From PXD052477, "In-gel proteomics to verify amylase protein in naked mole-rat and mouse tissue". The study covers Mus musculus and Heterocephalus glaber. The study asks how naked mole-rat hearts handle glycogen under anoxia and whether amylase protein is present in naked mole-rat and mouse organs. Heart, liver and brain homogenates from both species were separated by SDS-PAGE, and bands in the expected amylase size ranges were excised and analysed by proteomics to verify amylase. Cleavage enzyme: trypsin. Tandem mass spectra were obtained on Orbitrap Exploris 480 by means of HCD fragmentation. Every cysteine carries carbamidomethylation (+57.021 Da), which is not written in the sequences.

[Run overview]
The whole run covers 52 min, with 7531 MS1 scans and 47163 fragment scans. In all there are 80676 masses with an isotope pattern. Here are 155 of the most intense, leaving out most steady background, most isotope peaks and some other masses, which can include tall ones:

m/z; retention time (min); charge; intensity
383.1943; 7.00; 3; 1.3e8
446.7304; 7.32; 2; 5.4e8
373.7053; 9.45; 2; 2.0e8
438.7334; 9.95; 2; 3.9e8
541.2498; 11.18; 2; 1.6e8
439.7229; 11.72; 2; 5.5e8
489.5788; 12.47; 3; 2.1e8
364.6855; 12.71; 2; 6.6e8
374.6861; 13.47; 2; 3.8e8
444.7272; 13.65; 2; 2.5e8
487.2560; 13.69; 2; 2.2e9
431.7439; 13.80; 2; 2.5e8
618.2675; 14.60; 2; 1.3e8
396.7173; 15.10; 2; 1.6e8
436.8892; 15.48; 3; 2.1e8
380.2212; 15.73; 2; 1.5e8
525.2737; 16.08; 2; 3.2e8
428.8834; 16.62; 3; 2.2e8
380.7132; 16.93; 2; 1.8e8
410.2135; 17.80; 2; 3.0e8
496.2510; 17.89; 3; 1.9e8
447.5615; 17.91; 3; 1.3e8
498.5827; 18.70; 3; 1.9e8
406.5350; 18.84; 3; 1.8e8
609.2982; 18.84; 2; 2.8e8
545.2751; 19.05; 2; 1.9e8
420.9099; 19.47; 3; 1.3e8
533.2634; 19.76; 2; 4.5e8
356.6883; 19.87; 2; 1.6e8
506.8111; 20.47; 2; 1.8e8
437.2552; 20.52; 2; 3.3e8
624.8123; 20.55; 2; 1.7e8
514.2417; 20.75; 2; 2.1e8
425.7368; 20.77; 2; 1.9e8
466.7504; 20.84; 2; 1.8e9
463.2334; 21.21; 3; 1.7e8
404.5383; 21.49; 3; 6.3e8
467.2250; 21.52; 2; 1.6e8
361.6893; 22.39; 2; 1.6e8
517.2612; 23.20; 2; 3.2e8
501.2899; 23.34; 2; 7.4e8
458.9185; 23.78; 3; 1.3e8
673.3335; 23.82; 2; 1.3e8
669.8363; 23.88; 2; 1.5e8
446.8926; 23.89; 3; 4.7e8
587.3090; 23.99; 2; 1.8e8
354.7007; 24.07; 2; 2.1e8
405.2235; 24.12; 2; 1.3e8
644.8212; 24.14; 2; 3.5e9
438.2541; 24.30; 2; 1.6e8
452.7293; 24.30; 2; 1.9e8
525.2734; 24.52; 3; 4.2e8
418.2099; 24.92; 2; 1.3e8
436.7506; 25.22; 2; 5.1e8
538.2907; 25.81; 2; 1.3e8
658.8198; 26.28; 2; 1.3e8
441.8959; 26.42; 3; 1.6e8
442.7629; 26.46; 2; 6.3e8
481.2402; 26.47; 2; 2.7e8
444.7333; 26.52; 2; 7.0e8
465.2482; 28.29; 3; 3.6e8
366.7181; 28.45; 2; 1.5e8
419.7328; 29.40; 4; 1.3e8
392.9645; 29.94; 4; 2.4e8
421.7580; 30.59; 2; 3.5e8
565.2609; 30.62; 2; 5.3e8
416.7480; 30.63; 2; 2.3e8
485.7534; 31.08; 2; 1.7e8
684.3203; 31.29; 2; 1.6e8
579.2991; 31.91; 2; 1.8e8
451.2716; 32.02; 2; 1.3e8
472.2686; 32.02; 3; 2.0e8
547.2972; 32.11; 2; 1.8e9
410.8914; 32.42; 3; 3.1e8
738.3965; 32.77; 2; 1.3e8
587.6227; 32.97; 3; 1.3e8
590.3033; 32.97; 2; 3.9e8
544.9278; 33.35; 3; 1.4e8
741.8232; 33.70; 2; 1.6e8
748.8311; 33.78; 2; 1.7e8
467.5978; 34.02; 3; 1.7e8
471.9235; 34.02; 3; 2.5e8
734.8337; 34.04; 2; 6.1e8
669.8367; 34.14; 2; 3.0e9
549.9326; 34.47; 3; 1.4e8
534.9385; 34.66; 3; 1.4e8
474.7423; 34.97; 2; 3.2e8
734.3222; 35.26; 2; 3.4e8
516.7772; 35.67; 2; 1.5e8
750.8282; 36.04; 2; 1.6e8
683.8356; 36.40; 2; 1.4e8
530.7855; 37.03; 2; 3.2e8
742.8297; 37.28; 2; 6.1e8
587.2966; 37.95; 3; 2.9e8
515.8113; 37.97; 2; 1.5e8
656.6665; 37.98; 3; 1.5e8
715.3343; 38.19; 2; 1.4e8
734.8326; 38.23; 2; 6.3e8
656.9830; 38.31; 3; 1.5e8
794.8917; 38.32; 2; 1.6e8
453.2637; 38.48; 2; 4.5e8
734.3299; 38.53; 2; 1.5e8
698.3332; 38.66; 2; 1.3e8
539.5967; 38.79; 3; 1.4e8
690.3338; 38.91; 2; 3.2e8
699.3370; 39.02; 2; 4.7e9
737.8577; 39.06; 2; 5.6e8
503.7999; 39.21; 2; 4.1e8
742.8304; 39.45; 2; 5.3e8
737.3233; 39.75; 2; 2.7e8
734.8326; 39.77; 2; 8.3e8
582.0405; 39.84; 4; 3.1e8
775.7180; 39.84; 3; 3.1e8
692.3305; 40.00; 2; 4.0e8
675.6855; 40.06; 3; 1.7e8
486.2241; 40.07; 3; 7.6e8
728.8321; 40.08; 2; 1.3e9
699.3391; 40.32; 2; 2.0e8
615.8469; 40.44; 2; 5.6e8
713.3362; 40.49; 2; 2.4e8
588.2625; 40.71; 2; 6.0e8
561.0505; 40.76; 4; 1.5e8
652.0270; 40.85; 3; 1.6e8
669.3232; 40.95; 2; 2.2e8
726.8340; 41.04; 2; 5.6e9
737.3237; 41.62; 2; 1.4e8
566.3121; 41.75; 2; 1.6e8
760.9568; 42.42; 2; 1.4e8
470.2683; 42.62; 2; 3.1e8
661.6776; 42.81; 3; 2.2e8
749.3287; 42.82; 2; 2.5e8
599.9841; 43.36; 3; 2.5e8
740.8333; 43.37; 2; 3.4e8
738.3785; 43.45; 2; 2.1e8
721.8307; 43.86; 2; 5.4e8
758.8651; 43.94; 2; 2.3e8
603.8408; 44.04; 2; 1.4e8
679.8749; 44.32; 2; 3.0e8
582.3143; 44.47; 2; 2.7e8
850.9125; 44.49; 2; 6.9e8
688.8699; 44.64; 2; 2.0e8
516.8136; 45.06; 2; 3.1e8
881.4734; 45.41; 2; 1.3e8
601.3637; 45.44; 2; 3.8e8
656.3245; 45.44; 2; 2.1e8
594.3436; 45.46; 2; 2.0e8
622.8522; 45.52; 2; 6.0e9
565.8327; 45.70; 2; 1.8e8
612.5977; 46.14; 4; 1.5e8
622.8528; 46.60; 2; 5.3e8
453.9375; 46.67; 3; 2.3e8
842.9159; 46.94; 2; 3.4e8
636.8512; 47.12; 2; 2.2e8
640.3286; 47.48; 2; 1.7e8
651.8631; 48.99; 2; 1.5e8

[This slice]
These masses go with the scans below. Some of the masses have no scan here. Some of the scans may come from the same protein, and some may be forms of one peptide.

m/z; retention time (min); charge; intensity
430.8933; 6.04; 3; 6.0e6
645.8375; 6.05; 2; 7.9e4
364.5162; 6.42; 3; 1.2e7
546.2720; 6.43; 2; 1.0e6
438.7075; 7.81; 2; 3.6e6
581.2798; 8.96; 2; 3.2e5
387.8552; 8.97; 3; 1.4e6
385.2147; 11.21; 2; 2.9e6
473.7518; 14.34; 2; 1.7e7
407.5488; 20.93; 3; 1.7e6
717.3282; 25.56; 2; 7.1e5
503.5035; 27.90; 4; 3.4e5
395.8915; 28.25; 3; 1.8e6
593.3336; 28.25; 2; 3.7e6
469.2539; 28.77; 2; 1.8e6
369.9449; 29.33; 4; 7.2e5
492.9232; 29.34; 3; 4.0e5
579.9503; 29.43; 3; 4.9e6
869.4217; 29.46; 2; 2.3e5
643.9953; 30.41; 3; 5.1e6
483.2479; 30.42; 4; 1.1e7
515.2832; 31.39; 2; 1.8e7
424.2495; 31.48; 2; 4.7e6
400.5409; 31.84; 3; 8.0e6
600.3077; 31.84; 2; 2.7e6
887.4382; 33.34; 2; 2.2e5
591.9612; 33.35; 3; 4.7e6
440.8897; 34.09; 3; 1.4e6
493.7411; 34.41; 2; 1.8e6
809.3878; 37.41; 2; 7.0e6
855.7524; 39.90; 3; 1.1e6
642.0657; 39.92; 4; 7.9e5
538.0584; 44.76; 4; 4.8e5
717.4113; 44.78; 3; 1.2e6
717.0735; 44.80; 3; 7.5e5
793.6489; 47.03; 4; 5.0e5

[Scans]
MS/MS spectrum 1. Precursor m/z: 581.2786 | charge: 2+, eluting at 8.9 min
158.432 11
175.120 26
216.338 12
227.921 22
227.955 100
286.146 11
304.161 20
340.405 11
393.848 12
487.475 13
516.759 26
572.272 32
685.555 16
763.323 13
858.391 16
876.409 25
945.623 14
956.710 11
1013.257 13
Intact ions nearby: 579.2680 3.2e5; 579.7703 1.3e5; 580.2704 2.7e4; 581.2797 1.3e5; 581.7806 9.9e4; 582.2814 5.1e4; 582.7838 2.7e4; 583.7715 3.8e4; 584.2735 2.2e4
Interpreted peaks:
175.120	y1
286.146	b2
304.161	y2
516.759	y8++
572.272	p-H2O++
763.323	y6
858.391	b7
876.409	y7
What it could be:
- ERISNEEER: confident

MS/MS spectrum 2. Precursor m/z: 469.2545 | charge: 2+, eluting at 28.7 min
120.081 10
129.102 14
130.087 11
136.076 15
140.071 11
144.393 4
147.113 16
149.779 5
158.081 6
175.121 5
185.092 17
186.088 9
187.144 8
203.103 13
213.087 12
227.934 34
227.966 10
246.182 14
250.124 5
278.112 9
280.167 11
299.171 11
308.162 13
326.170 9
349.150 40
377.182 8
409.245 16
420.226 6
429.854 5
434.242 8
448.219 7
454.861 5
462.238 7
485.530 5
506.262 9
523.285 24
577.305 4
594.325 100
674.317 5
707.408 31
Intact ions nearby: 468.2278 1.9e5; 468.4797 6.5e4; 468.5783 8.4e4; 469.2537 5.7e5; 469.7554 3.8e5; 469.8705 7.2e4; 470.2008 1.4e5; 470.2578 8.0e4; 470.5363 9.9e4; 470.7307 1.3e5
Interpreted peaks:
129.102	y1-H2O
130.087	y1-NH3
136.076	immonium Y
147.113	y1
186.088	internal AN
203.103	a2
213.087	b2-H2O
246.182	y2
278.112	internal NY
299.171	internal IAN
326.170	b3-H2O
349.150	internal ANY
377.182	internal NYV
409.245	y3
448.219	internal ANYV
462.238	internal IANY
506.262	y4-NH3
523.285	y4
594.325	y5
674.317	b6-H2O
707.408	y6
What it could be:
- ETIANYVK: confident

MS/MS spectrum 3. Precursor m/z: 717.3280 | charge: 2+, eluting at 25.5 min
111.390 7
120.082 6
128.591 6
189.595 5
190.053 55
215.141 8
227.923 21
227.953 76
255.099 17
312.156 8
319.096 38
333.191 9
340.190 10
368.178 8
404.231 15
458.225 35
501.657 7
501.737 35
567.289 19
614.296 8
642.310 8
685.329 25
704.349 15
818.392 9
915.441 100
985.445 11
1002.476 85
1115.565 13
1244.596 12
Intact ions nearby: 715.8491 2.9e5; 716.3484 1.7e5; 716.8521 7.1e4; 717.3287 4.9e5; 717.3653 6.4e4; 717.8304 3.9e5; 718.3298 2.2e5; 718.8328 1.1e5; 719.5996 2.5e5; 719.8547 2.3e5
Interpreted peaks:
190.053	b1
255.099	b2-CH4SO
319.096	b2
333.191	y3
404.231	y4
458.225	y8++
501.737	y9++
567.289	y5
614.296	y11-NH3++
685.329	p-CH4SO++
704.349	y6
818.392	y7
915.441	y8
985.445	y9-NH3
1002.476	y9
1115.565	y10
1244.596	y11
What it could be:
- (+42.01)-M(+15.99)EISPNHYAASR: confident

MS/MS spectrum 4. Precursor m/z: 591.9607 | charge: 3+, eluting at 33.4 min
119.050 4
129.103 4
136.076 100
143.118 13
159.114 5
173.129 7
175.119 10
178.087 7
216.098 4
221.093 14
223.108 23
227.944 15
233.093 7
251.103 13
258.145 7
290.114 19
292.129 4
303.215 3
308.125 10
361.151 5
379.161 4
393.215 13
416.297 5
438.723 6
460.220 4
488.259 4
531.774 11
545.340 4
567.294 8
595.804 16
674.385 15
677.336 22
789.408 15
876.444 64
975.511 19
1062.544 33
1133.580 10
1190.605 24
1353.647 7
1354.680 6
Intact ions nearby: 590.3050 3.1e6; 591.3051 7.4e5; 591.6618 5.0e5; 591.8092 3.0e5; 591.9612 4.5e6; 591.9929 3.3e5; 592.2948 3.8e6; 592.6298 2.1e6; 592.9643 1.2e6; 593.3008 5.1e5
Interpreted peaks:
136.076	immonium Y
175.119	y1
216.098	internal GAS
221.093	internal YG
223.108	a2
233.093	b2-H2O
251.103	b2
258.145	internal SGI
290.114	b3-H2O
292.129	internal YGA
303.215	y2
308.125	b3
379.161	internal YGAS
416.297	y3
438.723	y7++
488.259	y8++
531.774	y9++
545.340	y4
567.294	y10++
595.804	y11++
674.385	y5
677.336	y12++
789.408	y6
876.444	y7
975.511	y8
1062.544	y9
1133.580	y10
1190.605	y11
What it could be:
- YSGIYGASVSDEELKR: confident

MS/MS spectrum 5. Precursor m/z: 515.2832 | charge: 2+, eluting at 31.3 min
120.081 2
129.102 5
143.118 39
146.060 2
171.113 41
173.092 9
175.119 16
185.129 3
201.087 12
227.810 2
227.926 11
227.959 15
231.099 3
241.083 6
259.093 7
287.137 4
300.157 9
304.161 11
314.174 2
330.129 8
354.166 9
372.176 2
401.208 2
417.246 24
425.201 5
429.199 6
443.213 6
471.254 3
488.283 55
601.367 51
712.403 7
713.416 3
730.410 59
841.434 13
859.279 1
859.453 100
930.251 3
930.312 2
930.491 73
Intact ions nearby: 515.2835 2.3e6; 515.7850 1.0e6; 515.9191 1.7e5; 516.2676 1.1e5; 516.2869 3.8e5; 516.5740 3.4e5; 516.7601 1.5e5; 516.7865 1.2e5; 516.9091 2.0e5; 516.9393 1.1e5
Interpreted peaks:
143.118	a2
171.113	b2
173.092	internal AE-CO
175.119	y1
185.129	internal LA
201.087	internal AE
231.099	internal EE-CO
241.083	internal EE-H2O
259.093	internal EE
287.137	y2-NH3
300.157	b3
304.161	y2
314.174	internal ELA
330.129	internal AEE
354.166	internal EEL-H2O
372.176	internal EEL
417.246	y3
429.199	b4
443.213	internal AEEL
471.254	y4-NH3
488.283	y4
601.367	y5
712.403	y6-H2O
730.410	y6
859.453	y7
930.491	y8
What it could be:
- VAEELALER: confident

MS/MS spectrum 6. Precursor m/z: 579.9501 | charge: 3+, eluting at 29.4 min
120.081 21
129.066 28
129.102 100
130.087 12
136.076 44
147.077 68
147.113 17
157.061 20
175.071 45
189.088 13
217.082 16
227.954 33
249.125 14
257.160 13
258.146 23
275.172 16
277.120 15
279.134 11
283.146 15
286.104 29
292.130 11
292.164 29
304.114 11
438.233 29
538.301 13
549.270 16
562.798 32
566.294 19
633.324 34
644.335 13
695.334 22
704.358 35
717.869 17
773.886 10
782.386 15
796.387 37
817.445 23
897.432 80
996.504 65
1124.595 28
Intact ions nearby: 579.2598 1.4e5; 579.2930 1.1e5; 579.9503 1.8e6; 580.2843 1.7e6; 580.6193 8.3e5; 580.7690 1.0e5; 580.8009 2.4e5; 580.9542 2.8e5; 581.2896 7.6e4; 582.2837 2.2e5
Interpreted peaks:
120.081	immonium F
129.102	y1-H2O
130.087	y1-NH3
136.076	immonium Y
147.077	a2
147.113	y1
157.061	b2-H2O
175.071	b2
189.088	internal SE-CO
217.082	internal SE
249.125	internal EF-CO
257.160	y2-H2O
258.146	y2-NH3
275.172	y2
277.120	internal EF
286.104	b3-H2O
292.130	internal QY
292.164	internal YK
304.114	b3
438.233	y3
538.301	internal FYKV
549.270	y4-NH3
562.798	y9++
566.294	y4
644.335	y10++
695.334	y5
717.869	y11++
773.886	y12-NH3++
782.386	y12++
796.387	y6
897.432	y7
996.504	y8
1124.595	y9
What it could be:
- SSEFYKVTTEQYQK: confident

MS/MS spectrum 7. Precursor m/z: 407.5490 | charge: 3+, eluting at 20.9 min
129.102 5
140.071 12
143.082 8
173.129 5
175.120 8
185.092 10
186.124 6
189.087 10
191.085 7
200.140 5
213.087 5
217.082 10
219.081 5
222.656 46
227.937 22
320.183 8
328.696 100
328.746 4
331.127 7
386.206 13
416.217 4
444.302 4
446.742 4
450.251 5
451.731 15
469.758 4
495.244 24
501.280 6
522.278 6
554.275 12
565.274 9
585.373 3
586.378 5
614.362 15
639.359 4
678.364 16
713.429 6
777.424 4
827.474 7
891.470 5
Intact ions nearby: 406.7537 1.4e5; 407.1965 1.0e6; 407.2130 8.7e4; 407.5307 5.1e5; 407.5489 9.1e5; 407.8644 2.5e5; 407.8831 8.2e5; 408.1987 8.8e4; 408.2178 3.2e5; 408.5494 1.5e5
Interpreted peaks:
129.102	y1-H2O
173.129	a2
450.251	y3
501.280	y4-CH4SO
522.278	y9-CH4SO++
554.275	y9++
565.274	y4
614.362	y5-CH4SO
678.364	y5
713.429	y6-CH4SO
777.424	y6
827.474	y7-CH4SO
891.470	y7
What it could be:
- LSENVIDRM(+15.99)K: fairly confident

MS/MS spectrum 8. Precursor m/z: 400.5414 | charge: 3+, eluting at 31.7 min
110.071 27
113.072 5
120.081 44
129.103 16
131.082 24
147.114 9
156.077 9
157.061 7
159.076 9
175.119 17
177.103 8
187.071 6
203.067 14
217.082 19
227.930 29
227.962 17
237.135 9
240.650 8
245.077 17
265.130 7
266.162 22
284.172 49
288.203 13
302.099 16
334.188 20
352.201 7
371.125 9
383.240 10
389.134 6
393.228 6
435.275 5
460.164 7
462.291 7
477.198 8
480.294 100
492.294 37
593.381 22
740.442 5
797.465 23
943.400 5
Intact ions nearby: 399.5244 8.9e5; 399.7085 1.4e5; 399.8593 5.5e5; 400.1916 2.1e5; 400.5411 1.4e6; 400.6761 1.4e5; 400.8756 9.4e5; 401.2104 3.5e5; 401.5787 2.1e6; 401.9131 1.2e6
Interpreted peaks:
110.071	immonium H
120.081	immonium F
129.103	y1-H2O
131.082	a2
147.114	y1
159.076	b2
187.071	internal EG
203.067	internal SD
217.082	internal DE-CO
237.135	internal VH
240.650	y4++
245.077	internal DE
266.162	y2-H2O
284.172	y2
302.099	internal DEG
334.188	internal PVH
383.240	y3
460.164	b5
480.294	y4
593.381	y5
740.442	y6
797.465	y7
What it could be:
- ASDEGFLPVHK: confident

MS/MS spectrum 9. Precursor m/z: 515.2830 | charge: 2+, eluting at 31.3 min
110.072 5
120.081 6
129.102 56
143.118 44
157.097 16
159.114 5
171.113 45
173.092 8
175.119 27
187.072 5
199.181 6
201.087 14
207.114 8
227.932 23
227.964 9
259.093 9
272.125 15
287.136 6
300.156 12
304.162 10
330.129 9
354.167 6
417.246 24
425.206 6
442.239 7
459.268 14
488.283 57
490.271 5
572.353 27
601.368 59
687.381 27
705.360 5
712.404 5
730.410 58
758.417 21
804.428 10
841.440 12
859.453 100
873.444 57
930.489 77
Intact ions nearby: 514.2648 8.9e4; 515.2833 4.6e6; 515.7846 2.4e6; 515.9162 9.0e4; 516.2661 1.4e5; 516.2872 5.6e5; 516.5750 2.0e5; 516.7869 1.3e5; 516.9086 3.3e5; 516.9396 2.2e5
The same precursor as scan 5 and at about the same time. The peaks in common include that scan's y1, y2, y3, y4, y5, y6, y7 and y8.
Interpreted peaks:
143.118	a2
171.113	b2
173.092	internal AE-CO
175.119	y1
201.087	internal AE
259.093	internal EE
287.136	y2-NH3
300.156	b3
304.162	y2
330.129	internal AEE
417.246	y3
488.283	y4
601.368	y5
712.404	y6-H2O
730.410	y6
841.440	y7-H2O
859.453	y7
930.489	y8
What it could be:
- VAEELALER: confident

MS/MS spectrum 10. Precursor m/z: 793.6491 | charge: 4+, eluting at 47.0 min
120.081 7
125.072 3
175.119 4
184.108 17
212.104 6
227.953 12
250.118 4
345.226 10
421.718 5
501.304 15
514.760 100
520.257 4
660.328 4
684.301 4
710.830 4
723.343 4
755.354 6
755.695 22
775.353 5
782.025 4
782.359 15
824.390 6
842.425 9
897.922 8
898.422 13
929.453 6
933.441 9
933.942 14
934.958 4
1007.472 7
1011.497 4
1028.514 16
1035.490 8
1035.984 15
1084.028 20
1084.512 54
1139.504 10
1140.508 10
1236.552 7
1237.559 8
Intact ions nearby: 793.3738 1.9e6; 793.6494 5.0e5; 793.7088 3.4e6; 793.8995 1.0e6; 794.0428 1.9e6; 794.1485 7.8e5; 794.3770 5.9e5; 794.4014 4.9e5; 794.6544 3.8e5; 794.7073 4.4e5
Interpreted peaks:
120.081	immonium F
421.718	y8++
501.304	y5
520.257	y10-H2O++
842.425	y8
898.422	b9-H2O
929.453	y9
934.958	b18++
1035.490	b10-H2O
What it could be:
- ASDEGFLPVHKVTEMGGLFVQSPEDPGLSK: tentative

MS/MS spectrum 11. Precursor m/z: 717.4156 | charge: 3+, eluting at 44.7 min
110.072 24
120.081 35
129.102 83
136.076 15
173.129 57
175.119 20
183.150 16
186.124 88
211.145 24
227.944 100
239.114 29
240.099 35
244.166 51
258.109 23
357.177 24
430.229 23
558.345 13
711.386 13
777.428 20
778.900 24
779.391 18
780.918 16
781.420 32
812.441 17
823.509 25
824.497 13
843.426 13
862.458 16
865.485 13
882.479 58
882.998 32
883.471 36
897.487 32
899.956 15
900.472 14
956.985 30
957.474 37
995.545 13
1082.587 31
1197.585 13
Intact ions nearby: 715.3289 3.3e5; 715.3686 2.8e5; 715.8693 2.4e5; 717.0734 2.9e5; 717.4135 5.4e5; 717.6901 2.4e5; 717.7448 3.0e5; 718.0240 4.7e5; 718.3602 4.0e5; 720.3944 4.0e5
Interpreted peaks:
110.072	immonium H
120.081	immonium F
129.102	y1-H2O
173.129	a2
244.166	y2
430.229	y4
711.386	p-NH3+++
777.428	y15++
781.420	y7
823.509	b9
882.479	y8
995.545	y9
1082.587	y10
What it could be:
- SIGKPLLGGPFSLTTHIGEPK at M+1: fairly confident

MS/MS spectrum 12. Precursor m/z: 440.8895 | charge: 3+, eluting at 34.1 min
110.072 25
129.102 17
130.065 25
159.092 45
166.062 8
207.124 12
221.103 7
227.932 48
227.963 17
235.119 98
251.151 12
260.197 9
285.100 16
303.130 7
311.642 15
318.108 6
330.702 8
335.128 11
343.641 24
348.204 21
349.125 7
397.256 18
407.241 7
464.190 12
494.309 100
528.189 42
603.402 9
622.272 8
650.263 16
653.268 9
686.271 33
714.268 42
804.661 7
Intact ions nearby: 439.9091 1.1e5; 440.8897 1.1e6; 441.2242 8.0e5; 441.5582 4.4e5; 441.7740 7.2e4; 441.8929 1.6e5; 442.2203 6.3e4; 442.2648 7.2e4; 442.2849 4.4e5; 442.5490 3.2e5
Interpreted peaks:
110.072	immonium H
129.102	y1-H2O
159.092	immonium W
207.124	internal PH-CO
221.103	b2-CH4SO
235.119	internal PH
251.151	internal HL
260.197	y2
285.100	b2
348.204	internal IPH
349.125	b5-NH3++
397.256	y3
464.190	b4-CH4SO
494.309	y4
528.189	b4
686.271	a5
714.268	b5
What it could be:
- HM(+15.99)ENWIPHLK: confident

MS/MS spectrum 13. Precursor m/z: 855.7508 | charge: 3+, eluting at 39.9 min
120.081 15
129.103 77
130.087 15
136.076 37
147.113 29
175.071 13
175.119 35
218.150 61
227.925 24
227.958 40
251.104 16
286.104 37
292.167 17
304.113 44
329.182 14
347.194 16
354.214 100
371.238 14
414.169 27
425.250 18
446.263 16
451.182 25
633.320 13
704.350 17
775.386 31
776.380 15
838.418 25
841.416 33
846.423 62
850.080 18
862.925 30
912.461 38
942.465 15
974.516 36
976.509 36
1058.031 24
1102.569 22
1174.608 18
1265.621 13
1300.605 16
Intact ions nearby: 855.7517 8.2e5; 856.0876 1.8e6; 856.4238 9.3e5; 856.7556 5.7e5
Compared with scan 6, the neutral mass is about 827.40 Da heavier. Recurring here: that scan's b2, b3 and y1. Moved by the same mass, divided by the ion's charge: that scan's y2 to 1102.569 (y10 here), y3 to 1265.621 (y11 here), y9++ to 976.509 (y17++ here), y10++ to 1058.031 (y18++ here).
Interpreted peaks:
120.081	immonium F
129.103	y1-H2O
130.087	y1-NH3
136.076	immonium Y
147.113	y1
175.071	b2
218.150	y2
286.104	b3-H2O
292.167	internal YK
304.113	b3
329.182	y3-H2O
347.194	y3
446.263	y4
451.182	b4
633.320	y11++
704.350	y6
775.386	y7
841.416	b7
846.423	y8
850.080	p-NH3+++
862.925	y15++
912.461	y16++
942.465	b8
974.516	y9
976.509	y17++
1058.031	y18++
1102.569	y10
1265.621	y11
1300.605	b11
What it could be:
- SSEFYKVTTEQYQKAAEEVEAK: confident

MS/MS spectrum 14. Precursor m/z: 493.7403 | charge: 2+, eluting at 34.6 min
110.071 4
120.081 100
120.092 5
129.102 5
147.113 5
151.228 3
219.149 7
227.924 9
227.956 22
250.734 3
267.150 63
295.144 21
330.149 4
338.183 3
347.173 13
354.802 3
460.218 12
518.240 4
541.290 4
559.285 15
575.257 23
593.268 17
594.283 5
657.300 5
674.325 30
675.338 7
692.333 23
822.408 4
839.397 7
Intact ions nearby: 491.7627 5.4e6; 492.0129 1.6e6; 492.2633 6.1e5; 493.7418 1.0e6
Interpreted peaks: none
What it could be: unidentified

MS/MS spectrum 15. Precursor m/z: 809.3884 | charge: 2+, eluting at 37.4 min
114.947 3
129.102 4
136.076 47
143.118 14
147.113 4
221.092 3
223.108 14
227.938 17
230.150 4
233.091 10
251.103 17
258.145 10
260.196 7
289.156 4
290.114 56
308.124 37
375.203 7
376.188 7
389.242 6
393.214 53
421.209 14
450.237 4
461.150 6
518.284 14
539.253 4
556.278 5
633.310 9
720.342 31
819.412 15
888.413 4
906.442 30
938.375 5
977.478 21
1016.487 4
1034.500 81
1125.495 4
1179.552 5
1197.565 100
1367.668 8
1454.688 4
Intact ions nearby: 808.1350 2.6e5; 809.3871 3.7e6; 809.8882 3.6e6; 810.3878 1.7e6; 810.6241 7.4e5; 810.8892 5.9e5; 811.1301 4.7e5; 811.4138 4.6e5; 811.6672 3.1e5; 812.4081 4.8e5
Against scan 4, the neutral mass is about 156.10 Da lighter. The peaks in common include that scan's b2 and b3. Moved by the same mass: scan 4's y2 to 147.113 (y1 here), y3 to 260.196 (y2 here), y4 to 389.242 (y3 here), y5 to 518.284 (y4 here), y6 to 633.310 (y5 here).
Interpreted peaks:
129.102	y1-H2O
136.076	immonium Y
147.113	y1
221.092	internal YG
223.108	a2
233.091	b2-H2O
251.103	b2
258.145	internal SGI
260.196	y2
290.114	b3-H2O
308.124	b3
389.242	y3
393.214	a4
421.209	b4
461.150	internal SDEE
518.284	y4
633.310	y5
720.342	y6
819.412	y7
906.442	y8
977.478	y9
1016.487	y10-H2O
1034.500	y10
1179.552	y11-H2O
1197.565	y11
1367.668	y13
What it could be:
- YSGIYGASVSDEELK: confident

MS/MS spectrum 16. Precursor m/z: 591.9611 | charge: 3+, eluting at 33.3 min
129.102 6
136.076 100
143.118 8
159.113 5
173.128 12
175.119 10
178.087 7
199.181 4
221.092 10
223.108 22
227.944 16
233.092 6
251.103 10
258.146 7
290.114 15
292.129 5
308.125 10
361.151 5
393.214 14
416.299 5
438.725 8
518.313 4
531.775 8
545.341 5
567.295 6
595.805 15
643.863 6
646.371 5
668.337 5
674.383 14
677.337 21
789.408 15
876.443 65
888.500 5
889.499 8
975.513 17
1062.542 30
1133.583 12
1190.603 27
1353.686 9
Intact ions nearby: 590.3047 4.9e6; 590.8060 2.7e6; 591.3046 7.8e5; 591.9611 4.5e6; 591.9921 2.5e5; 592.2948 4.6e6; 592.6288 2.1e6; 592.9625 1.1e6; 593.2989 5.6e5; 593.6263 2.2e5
Same precursor as scan 4 and at about the same time. Recurring here: that scan's y8, y9, y9++, y10, y10++, y11, y11++ and y12++.
Interpreted peaks:
136.076	immonium Y
175.119	y1
221.092	internal YG
223.108	a2
233.092	b2-H2O
251.103	b2
258.146	internal SGI
290.114	b3-H2O
292.129	internal YGA
308.125	b3
416.299	y3
438.725	y7++
531.775	y9++
545.341	y4
567.295	y10++
595.805	y11++
668.337	y12-H2O++
674.383	y5
677.337	y12++
789.408	y6
876.443	y7
975.513	y8
1062.542	y9
1133.583	y10
1190.603	y11
What it could be:
- YSGIYGASVSDEELKR: confident

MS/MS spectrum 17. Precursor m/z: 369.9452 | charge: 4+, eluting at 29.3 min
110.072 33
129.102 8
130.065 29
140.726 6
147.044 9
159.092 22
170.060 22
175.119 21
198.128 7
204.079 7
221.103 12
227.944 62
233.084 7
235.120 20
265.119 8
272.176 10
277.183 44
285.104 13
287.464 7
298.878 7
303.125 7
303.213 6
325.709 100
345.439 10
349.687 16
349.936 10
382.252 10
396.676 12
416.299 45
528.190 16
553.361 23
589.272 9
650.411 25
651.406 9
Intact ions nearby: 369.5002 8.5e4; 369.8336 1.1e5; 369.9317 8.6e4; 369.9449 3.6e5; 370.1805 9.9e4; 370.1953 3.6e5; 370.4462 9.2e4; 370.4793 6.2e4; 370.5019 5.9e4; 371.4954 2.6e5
Against scan 12, this peptide measures about 156.11 Da heavier. Recurring here: scan 12's b2 and b4. Moved by the same mass: scan 12's y2 to 416.299 (y3 here), y3 to 553.361 (y4 here), y4 to 650.411 (y5 here).
Interpreted peaks:
110.072	immonium H
159.092	immonium W
175.119	y1
221.103	b2-CH4SO
235.120	internal PH
277.183	y4++
285.104	b2
303.213	y2
325.709	y5++
382.252	y6++
416.299	y3
528.190	b4
553.361	y4
650.411	y5
What it could be:
- HM(+15.99)ENWIPHLKR: confident

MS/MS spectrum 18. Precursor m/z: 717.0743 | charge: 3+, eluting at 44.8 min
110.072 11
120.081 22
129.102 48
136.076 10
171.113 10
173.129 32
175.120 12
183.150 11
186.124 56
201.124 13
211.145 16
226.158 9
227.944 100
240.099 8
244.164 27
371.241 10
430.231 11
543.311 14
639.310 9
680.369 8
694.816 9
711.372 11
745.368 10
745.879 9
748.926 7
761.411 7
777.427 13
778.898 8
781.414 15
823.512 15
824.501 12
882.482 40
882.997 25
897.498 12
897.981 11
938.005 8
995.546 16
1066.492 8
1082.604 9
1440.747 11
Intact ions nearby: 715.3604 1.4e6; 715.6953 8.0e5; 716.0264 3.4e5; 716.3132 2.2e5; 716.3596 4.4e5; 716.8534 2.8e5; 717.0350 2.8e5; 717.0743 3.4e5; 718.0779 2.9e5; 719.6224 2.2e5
Interpreted peaks:
110.072	immonium H
120.081	immonium F
129.102	y1-H2O
173.129	a2
201.124	b2
226.158	y2-H2O
244.164	y2
430.231	y4
543.311	y5
680.369	y6
777.427	y15++
781.414	y7
823.512	b9
882.482	y8
938.005	y18-NH3++
995.546	y9
1082.604	y10
1440.747	y14
What it could be:
- SIGKPLLGGPFSLTTHIGEPK: confident

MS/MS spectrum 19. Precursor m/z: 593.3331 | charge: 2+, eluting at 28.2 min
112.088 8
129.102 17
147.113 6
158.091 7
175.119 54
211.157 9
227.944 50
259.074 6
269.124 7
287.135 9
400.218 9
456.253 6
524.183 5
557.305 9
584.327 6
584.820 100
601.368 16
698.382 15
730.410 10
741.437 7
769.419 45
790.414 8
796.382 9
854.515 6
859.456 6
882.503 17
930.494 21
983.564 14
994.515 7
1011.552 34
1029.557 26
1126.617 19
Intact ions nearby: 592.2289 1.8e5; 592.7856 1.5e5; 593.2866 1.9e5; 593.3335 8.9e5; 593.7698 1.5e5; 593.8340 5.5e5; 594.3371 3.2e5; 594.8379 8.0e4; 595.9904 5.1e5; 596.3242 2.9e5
Against scan 5, the neutral mass is about 156.10 Da heavier. Shared peaks include scan 5's y1, y5, y6, y7 and y8. Shifted by that mass: scan 5's b3 to 456.253 (b4 here).
Interpreted peaks:
112.088	immonium R-NH3
158.091	y1-NH3
175.119	y1
287.135	y2-NH3
400.218	y3-NH3
456.253	b4
584.327	p-H2O++
584.820	p-NH3++
601.368	y5
698.382	b6
730.410	y6
769.419	b7
854.515	a8
859.456	y7
882.503	b8
930.494	y8
994.515	b9-NH3
1011.552	b9
1029.557	y9
What it could be:
- RVAEELALER: confident

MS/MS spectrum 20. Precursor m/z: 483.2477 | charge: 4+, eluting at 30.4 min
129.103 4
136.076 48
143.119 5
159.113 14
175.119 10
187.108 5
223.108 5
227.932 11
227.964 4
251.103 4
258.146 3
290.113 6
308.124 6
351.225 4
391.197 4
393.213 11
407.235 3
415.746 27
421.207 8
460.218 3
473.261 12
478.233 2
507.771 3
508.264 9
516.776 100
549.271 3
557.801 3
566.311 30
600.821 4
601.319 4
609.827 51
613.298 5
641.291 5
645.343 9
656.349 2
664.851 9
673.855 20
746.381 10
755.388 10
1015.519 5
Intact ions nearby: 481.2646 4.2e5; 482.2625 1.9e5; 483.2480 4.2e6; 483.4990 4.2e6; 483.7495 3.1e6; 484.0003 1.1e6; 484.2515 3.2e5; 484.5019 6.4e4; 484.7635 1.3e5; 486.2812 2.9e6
Against scan 16, the neutral mass is about 156.10 Da heavier. Shared peaks include that scan's b2, b3 and y1. Moved by the same mass, divided by the ion's charge: that scan's y7++ to 516.776 (y8++ here), y9++ to 609.827 (y10++ here), y10++ to 645.343 (y11++ here), y11++ to 673.855 (y12++ here), y12++ to 755.388 (y13++ here).
Interpreted peaks:
136.076	immonium Y
159.113	internal SV-CO
175.119	y1
187.108	internal SV
223.108	a2
251.103	b2
258.146	internal SGI
290.113	b3-H2O
308.124	b3
351.225	y5++
391.197	internal GIYG
393.213	a4
407.235	y6-NH3++
415.746	y6++
421.207	b4
473.261	y7++
507.771	y8-H2O++
508.264	y8-NH3++
516.776	y8++
557.801	y9-NH3++
566.311	y9++
600.821	y10-H2O++
601.319	y10-NH3++
609.827	y10++
613.298	a6
641.291	b6
645.343	y11++
664.851	y12-H2O++
673.855	y12++
746.381	y13-H2O++
755.388	y13++
1015.519	y8-NH3
What it could be:
- YSGIYGASVSDEELKRR: confident

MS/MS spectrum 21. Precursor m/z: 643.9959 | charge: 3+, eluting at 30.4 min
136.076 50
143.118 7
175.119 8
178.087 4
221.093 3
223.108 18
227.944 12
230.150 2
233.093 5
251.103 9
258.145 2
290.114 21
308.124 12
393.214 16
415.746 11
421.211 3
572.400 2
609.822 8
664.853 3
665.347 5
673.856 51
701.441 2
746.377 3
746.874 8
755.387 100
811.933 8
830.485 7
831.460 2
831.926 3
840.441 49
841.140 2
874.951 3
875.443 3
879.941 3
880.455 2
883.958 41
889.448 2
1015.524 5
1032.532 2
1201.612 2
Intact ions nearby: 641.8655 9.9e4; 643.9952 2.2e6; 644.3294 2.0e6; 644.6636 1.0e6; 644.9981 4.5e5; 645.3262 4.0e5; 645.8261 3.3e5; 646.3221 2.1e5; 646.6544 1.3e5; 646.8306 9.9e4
The same neutral mass as scan 20, at another charge and at about the same time. Recurring here: scan 20's b2, b3, b4, y1, y6++, y10++, y12++ and y13++.
Interpreted peaks:
136.076	immonium Y
175.119	y1
221.093	internal YG
223.108	a2
233.093	b2-H2O
251.103	b2
258.145	internal SGI
290.114	b3-H2O
308.124	b3
393.214	a4
415.746	y6++
421.211	b4
572.400	y4
609.822	y10++
664.853	y12-H2O++
665.347	y12-NH3++
673.856	y12++
701.441	y5
746.377	y13-H2O++
746.874	y13-NH3++
755.387	y13++
811.933	y14++
830.485	y6
831.926	y15-NH3++
840.441	y15++
874.951	y16-H2O++
875.443	y16-NH3++
883.958	y16++
1015.524	y8-NH3
1201.612	y10-NH3
What it could be:
- YSGIYGASVSDEELKRR: confident

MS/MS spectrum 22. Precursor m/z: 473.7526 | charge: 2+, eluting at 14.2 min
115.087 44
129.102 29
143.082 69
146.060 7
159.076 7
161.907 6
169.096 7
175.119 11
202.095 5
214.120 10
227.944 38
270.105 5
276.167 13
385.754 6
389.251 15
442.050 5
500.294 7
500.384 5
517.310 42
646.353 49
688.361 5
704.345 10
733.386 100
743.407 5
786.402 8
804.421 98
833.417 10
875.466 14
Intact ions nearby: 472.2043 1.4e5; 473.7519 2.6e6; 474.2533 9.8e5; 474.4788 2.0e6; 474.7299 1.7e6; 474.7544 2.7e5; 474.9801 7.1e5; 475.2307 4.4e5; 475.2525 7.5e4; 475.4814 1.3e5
Interpreted peaks:
115.087	a2
143.082	b2
159.076	internal AS
175.119	y1
214.120	b3
276.167	y2
389.251	y3
517.310	y4
646.353	y5
733.386	y6
804.421	y7
875.466	y8
What it could be:
- AAASEQLTR: confident

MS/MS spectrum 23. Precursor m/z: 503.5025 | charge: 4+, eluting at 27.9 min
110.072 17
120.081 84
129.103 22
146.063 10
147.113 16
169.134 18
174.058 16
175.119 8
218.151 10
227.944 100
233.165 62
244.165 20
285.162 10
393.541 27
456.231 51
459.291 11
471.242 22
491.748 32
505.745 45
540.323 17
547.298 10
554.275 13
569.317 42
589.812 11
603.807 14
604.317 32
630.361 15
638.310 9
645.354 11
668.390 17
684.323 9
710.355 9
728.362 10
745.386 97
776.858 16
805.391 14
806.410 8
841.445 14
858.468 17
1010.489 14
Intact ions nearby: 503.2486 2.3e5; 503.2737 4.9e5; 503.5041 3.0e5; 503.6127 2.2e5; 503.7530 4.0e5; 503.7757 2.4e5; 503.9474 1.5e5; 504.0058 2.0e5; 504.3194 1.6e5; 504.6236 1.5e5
Interpreted peaks:
110.072	immonium H
120.081	immonium F
129.103	y1-H2O
147.113	y1
218.151	y2
459.291	y4
505.745	b7++
554.275	b8++
603.807	b9++
645.354	y6
710.355	b5
776.858	b12++
805.391	y7
1010.489	b7
What it could be:
- FKRYDYHPVCADLQAK: confident
Likely also present: VQKEIDQVIGSHR, 3+, precursor 503.61. Ions: y1 175.119, y4 456.231, y5 569.317, y6 668.390, b7 841.445

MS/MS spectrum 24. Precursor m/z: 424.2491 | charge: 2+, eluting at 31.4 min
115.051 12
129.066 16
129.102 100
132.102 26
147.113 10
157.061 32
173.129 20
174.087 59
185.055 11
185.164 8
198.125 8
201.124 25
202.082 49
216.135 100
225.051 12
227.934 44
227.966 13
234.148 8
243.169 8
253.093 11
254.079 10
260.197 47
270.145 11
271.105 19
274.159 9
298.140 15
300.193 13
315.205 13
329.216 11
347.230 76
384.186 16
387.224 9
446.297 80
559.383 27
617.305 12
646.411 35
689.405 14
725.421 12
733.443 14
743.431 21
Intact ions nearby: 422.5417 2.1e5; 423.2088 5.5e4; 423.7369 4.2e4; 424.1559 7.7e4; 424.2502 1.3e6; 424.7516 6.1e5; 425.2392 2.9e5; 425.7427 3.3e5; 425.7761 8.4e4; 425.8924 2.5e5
Interpreted peaks:
132.102	y1
173.129	internal SL-CO
174.087	a2
185.055	b2-NH3
198.125	internal SK-H2O
201.124	internal SL
202.082	b2
216.135	internal SK
243.169	y2-NH3
260.197	y2
271.105	b3-H2O
300.193	internal SLV
315.205	internal VSK
329.216	y3-H2O
347.230	y3
384.186	b4-H2O
387.224	internal SSLV
446.297	y4
559.383	y5
646.411	y6
733.443	y7
What it could be:
- NSSLVSKI: confident

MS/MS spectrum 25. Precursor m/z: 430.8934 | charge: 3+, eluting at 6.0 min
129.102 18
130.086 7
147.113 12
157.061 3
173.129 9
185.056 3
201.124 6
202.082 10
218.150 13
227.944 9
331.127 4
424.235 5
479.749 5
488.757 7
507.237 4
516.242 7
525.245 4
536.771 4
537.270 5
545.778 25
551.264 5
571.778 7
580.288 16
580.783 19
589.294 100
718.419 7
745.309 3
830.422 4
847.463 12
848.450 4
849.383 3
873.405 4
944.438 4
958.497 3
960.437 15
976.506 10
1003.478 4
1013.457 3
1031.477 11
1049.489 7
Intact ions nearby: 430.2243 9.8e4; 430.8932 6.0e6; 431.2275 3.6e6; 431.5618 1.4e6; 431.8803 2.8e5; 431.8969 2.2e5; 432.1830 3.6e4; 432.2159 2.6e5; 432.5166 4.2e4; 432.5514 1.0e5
Interpreted peaks:
129.102	y1-H2O
130.086	y1-NH3
147.113	y1
173.129	a2
201.124	b2
202.082	internal SN
218.150	y2
331.127	internal SNE
424.235	y7++
479.749	y8-H2O++
488.757	y8++
536.771	y9-H2O++
537.270	b9++
545.778	y9++
580.288	y10-H2O++
580.783	y10-NH3++
589.294	y10++
718.419	y6
847.463	y7
958.497	y8-H2O
976.506	y8
What it could be:
- ISNEEERSKAK: confident

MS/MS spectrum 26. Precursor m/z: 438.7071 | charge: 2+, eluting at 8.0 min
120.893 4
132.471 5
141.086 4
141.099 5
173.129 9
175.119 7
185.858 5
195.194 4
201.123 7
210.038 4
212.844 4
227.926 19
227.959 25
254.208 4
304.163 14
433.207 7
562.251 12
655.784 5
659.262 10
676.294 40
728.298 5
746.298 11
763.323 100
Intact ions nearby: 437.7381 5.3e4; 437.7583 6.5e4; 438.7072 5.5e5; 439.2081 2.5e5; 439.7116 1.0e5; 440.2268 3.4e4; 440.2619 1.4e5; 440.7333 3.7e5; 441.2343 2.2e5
Against scan 1, the neutral mass is about 285.14 Da lighter. Recurring here: scan 1's y1, y2 and y6.
Interpreted peaks:
173.129	a2
175.119	y1
201.123	b2
304.163	y2
433.207	y3
562.251	y4
659.262	y5-NH3
676.294	y5
746.298	y6-NH3
763.323	y6
What it could be:
- ISNEEER: confident

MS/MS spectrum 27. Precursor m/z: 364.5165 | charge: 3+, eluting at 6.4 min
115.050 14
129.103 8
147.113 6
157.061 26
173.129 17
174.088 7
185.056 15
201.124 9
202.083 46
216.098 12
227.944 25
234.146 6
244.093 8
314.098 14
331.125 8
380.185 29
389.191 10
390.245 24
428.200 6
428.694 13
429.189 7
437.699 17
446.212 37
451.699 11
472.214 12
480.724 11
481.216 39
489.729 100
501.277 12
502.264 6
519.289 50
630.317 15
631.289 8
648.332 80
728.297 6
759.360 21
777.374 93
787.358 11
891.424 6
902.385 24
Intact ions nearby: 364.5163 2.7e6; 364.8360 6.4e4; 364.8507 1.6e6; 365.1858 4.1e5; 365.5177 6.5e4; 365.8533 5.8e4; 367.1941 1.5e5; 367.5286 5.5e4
Against scan 25, this peptide measures about 199.13 Da lighter. The peaks in common include that scan's b2 and y1. Shifted by that mass, divided by the ion's charge: that scan's y6 to 519.289 (y4 here), y7 to 648.332 (y5 here), y8 to 777.374 (y6 here), y8++ to 389.191 (y6++ here), y9++ to 446.212 (y7++ here).
Interpreted peaks:
129.103	y1-H2O
147.113	y1
173.129	a2
174.088	internal SN-CO
201.124	b2
202.083	internal SN
216.098	internal NE-CO
234.146	y2
244.093	internal NE
331.125	internal SNE
380.185	y6-H2O++
389.191	y6++
390.245	y3
437.699	y7-NH3++
446.212	y7++
480.724	y8-H2O++
481.216	y8-NH3++
489.729	y8++
501.277	y4-H2O
502.264	y4-NH3
519.289	y4
630.317	y5-H2O
648.332	y5
759.360	y6-H2O
777.374	y6
891.424	y7
What it could be:
- ISNEEERSK: confident

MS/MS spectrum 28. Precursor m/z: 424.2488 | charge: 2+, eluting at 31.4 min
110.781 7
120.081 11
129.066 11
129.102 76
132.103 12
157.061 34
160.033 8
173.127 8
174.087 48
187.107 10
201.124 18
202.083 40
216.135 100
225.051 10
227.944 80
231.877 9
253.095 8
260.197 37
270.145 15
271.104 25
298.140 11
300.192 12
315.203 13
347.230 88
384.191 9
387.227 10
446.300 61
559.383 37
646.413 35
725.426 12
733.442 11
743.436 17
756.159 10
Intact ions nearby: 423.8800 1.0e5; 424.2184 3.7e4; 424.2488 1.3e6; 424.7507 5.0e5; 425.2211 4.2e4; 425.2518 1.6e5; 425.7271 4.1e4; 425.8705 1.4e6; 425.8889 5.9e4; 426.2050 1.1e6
Same precursor as scan 24 and at about the same time. The peaks in common include that scan's b2, y1, y2, y3, y4, y5, y6 and y7.
Interpreted peaks:
132.103	y1
173.127	internal SL-CO
174.087	a2
187.107	internal VS
201.124	internal SL
202.083	b2
216.135	internal SK
260.197	y2
271.104	b3-H2O
300.192	internal SLV
315.203	y6-NH3++
347.230	y3
384.191	b4-H2O
387.227	internal SSLV
446.300	y4
559.383	y5
646.413	y6
733.442	y7
What it could be:
- NSSLVSKI: confident

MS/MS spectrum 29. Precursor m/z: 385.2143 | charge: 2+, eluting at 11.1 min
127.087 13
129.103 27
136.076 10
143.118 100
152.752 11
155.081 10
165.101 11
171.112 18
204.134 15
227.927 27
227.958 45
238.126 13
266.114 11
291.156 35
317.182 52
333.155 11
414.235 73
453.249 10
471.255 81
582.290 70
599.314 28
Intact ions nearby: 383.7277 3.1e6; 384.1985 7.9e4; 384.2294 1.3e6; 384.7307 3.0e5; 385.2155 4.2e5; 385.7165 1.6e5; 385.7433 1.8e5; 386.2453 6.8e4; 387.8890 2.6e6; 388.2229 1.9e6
Interpreted peaks: none
What it could be: unassigned

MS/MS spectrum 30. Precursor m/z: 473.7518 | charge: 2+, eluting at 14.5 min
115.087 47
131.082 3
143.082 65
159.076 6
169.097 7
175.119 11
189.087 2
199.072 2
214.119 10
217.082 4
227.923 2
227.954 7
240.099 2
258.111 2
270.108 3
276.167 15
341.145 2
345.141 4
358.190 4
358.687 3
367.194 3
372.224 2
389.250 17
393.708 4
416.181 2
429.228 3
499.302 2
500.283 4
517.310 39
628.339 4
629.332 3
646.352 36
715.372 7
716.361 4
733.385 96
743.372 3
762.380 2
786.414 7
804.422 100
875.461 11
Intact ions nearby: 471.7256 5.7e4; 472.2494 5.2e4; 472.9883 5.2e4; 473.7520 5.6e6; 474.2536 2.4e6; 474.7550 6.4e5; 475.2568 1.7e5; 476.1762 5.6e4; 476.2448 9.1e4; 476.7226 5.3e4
Same precursor as scan 22 and at about the same time. The peaks in common include scan 22's y1, y2, y3, y4, y5, y6, y7 and y8.
Interpreted peaks:
115.087	a2
131.082	internal AS-CO
143.082	b2
159.076	internal AS
175.119	y1
189.087	internal SE-CO
199.072	internal SE-H2O
214.119	b3
217.082	internal SE
240.099	internal EQ-H2O
258.111	internal EQ
276.167	y2
345.141	internal SEQ
358.190	y6-H2O++
358.687	y6-NH3++
367.194	y6++
372.224	y3-NH3
389.250	y3
393.708	y7-H2O++
416.181	internal ASEQ
429.228	y8-H2O++
499.302	y4-H2O
500.283	y4-NH3
517.310	y4
628.339	y5-H2O
629.332	y5-NH3
646.352	y5
715.372	y6-H2O
716.361	y6-NH3
733.385	y6
786.414	y7-H2O
804.422	y7
875.461	y8
What it could be:
- AAASEQLTR: confident

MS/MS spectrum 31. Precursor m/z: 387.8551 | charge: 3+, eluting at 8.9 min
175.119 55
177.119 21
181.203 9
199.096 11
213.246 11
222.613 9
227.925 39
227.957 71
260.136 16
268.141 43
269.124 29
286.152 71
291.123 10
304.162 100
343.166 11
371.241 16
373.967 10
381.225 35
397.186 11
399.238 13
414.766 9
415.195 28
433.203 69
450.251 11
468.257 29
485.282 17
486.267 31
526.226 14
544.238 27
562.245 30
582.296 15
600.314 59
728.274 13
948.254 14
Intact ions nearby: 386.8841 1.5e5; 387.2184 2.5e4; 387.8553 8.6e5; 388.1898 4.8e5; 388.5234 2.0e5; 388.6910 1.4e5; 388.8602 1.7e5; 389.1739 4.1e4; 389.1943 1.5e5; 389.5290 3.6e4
The same neutral mass as scan 1, in a different charge state and at about the same time. Recurring here: that scan's b2, y1 and y2.
Interpreted peaks:
175.119	y1
268.141	b2-H2O
269.124	b2-NH3
286.152	b2
304.162	y2
371.241	a3
381.225	b3-H2O
399.238	b3
415.195	y3-H2O
433.203	y3
468.257	b4-H2O
486.267	b4
544.238	y4-H2O
562.245	y4
582.296	b5-H2O
600.314	b5
What it could be:
- ERISNEEER: confident

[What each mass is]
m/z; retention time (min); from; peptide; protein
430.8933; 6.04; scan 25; ISNEEERSKAK; CHCHD3
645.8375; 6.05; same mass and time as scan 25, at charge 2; ISNEEERSKAK; CHCHD3
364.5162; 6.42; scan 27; ISNEEERSK; CHCHD3
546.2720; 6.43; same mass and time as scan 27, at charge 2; ISNEEERSK; CHCHD3
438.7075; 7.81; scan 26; ISNEEER; CHCHD3
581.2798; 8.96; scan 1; ERISNEEER; CHCHD3
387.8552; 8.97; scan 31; ERISNEEER; CHCHD3
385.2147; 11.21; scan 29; unknown; -
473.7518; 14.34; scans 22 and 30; AAASEQLTR; CHCHD3
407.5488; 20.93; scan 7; LSENVIDRM(+15.99)K; CHCHD3
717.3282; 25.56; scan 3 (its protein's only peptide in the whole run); (+42.01)-M(+15.99)EISPNHYAASR; LXN (rests on one peptide)
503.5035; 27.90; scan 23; FKRYDYHPVCADLQAK; CHCHD3
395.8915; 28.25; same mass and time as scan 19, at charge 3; RVAEELALER; CHCHD3
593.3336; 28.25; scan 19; RVAEELALER; CHCHD3
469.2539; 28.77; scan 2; ETIANYVK; SCO1
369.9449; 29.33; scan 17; HM(+15.99)ENWIPHLKR; EPHX2
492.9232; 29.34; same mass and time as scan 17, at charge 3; HM(+15.99)ENWIPHLKR; EPHX2
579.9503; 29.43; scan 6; SSEFYKVTTEQYQK; CHCHD3
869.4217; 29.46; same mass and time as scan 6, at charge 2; SSEFYKVTTEQYQK; CHCHD3
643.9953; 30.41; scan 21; YSGIYGASVSDEELKRR; CHCHD3
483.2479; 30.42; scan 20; YSGIYGASVSDEELKRR; CHCHD3
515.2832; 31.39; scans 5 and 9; VAEELALER; CHCHD3
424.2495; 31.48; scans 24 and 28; NSSLVSKI; EPHX2
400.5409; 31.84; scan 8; ASDEGFLPVHK; EPHX2
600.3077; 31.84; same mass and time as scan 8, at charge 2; ASDEGFLPVHK; EPHX2
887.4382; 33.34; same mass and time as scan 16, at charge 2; YSGIYGASVSDEELKR; CHCHD3
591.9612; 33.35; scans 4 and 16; YSGIYGASVSDEELKR; CHCHD3
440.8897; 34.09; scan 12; HM(+15.99)ENWIPHLK; EPHX2
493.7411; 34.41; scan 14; unknown; -
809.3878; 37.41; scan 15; YSGIYGASVSDEELK; CHCHD3
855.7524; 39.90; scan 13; SSEFYKVTTEQYQKAAEEVEAK; CHCHD3
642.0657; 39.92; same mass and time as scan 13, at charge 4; SSEFYKVTTEQYQKAAEEVEAK; CHCHD3
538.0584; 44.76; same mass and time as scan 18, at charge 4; SIGKPLLGGPFSLTTHIGEPK; SCO1
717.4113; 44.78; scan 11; SIGKPLLGGPFSLTTHIGEPK at M+1; SCO1
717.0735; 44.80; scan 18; SIGKPLLGGPFSLTTHIGEPK; SCO1
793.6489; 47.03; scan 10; ASDEGFLPVHKVTEMGGLFVQSPEDPGLSK (uncertain); EPHX2, if the peptide is right

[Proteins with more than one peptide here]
- Scans 1, 4, 5, 6, 7, 9, 13, 15, 16, 19, 20, 21, 22, 23, 25, 26, 27, 30 and 31: 14 peptides of Coiled-coil-helix-coiled-coil-helix domain-containing protein 3, mitochondrial (CHCHD3, A0A0P6JGS8, Heterocephalus glaber). These scans cover residues 28-37, 49-74, 96-104, 109-121 and 152-189 of its 227 residues.
- Scans 2, 11 and 18: 2 peptides of Protein SCO1 homolog, mitochondrial (SCO1, A0A0P6J4W8, Heterocephalus glaber). These scans cover residues 127-147 and 208-215 of its 302 residues.
- Scans 8, 12, 17, 24 and 28: 4 peptides of Bifunctional epoxide hydrolase 2 (EPHX2, A0A0P6JG44, Heterocephalus glaber). These scans cover residues 411-421, 506-516 and 548-555 of its 555 residues. Scan 10 may belong here too.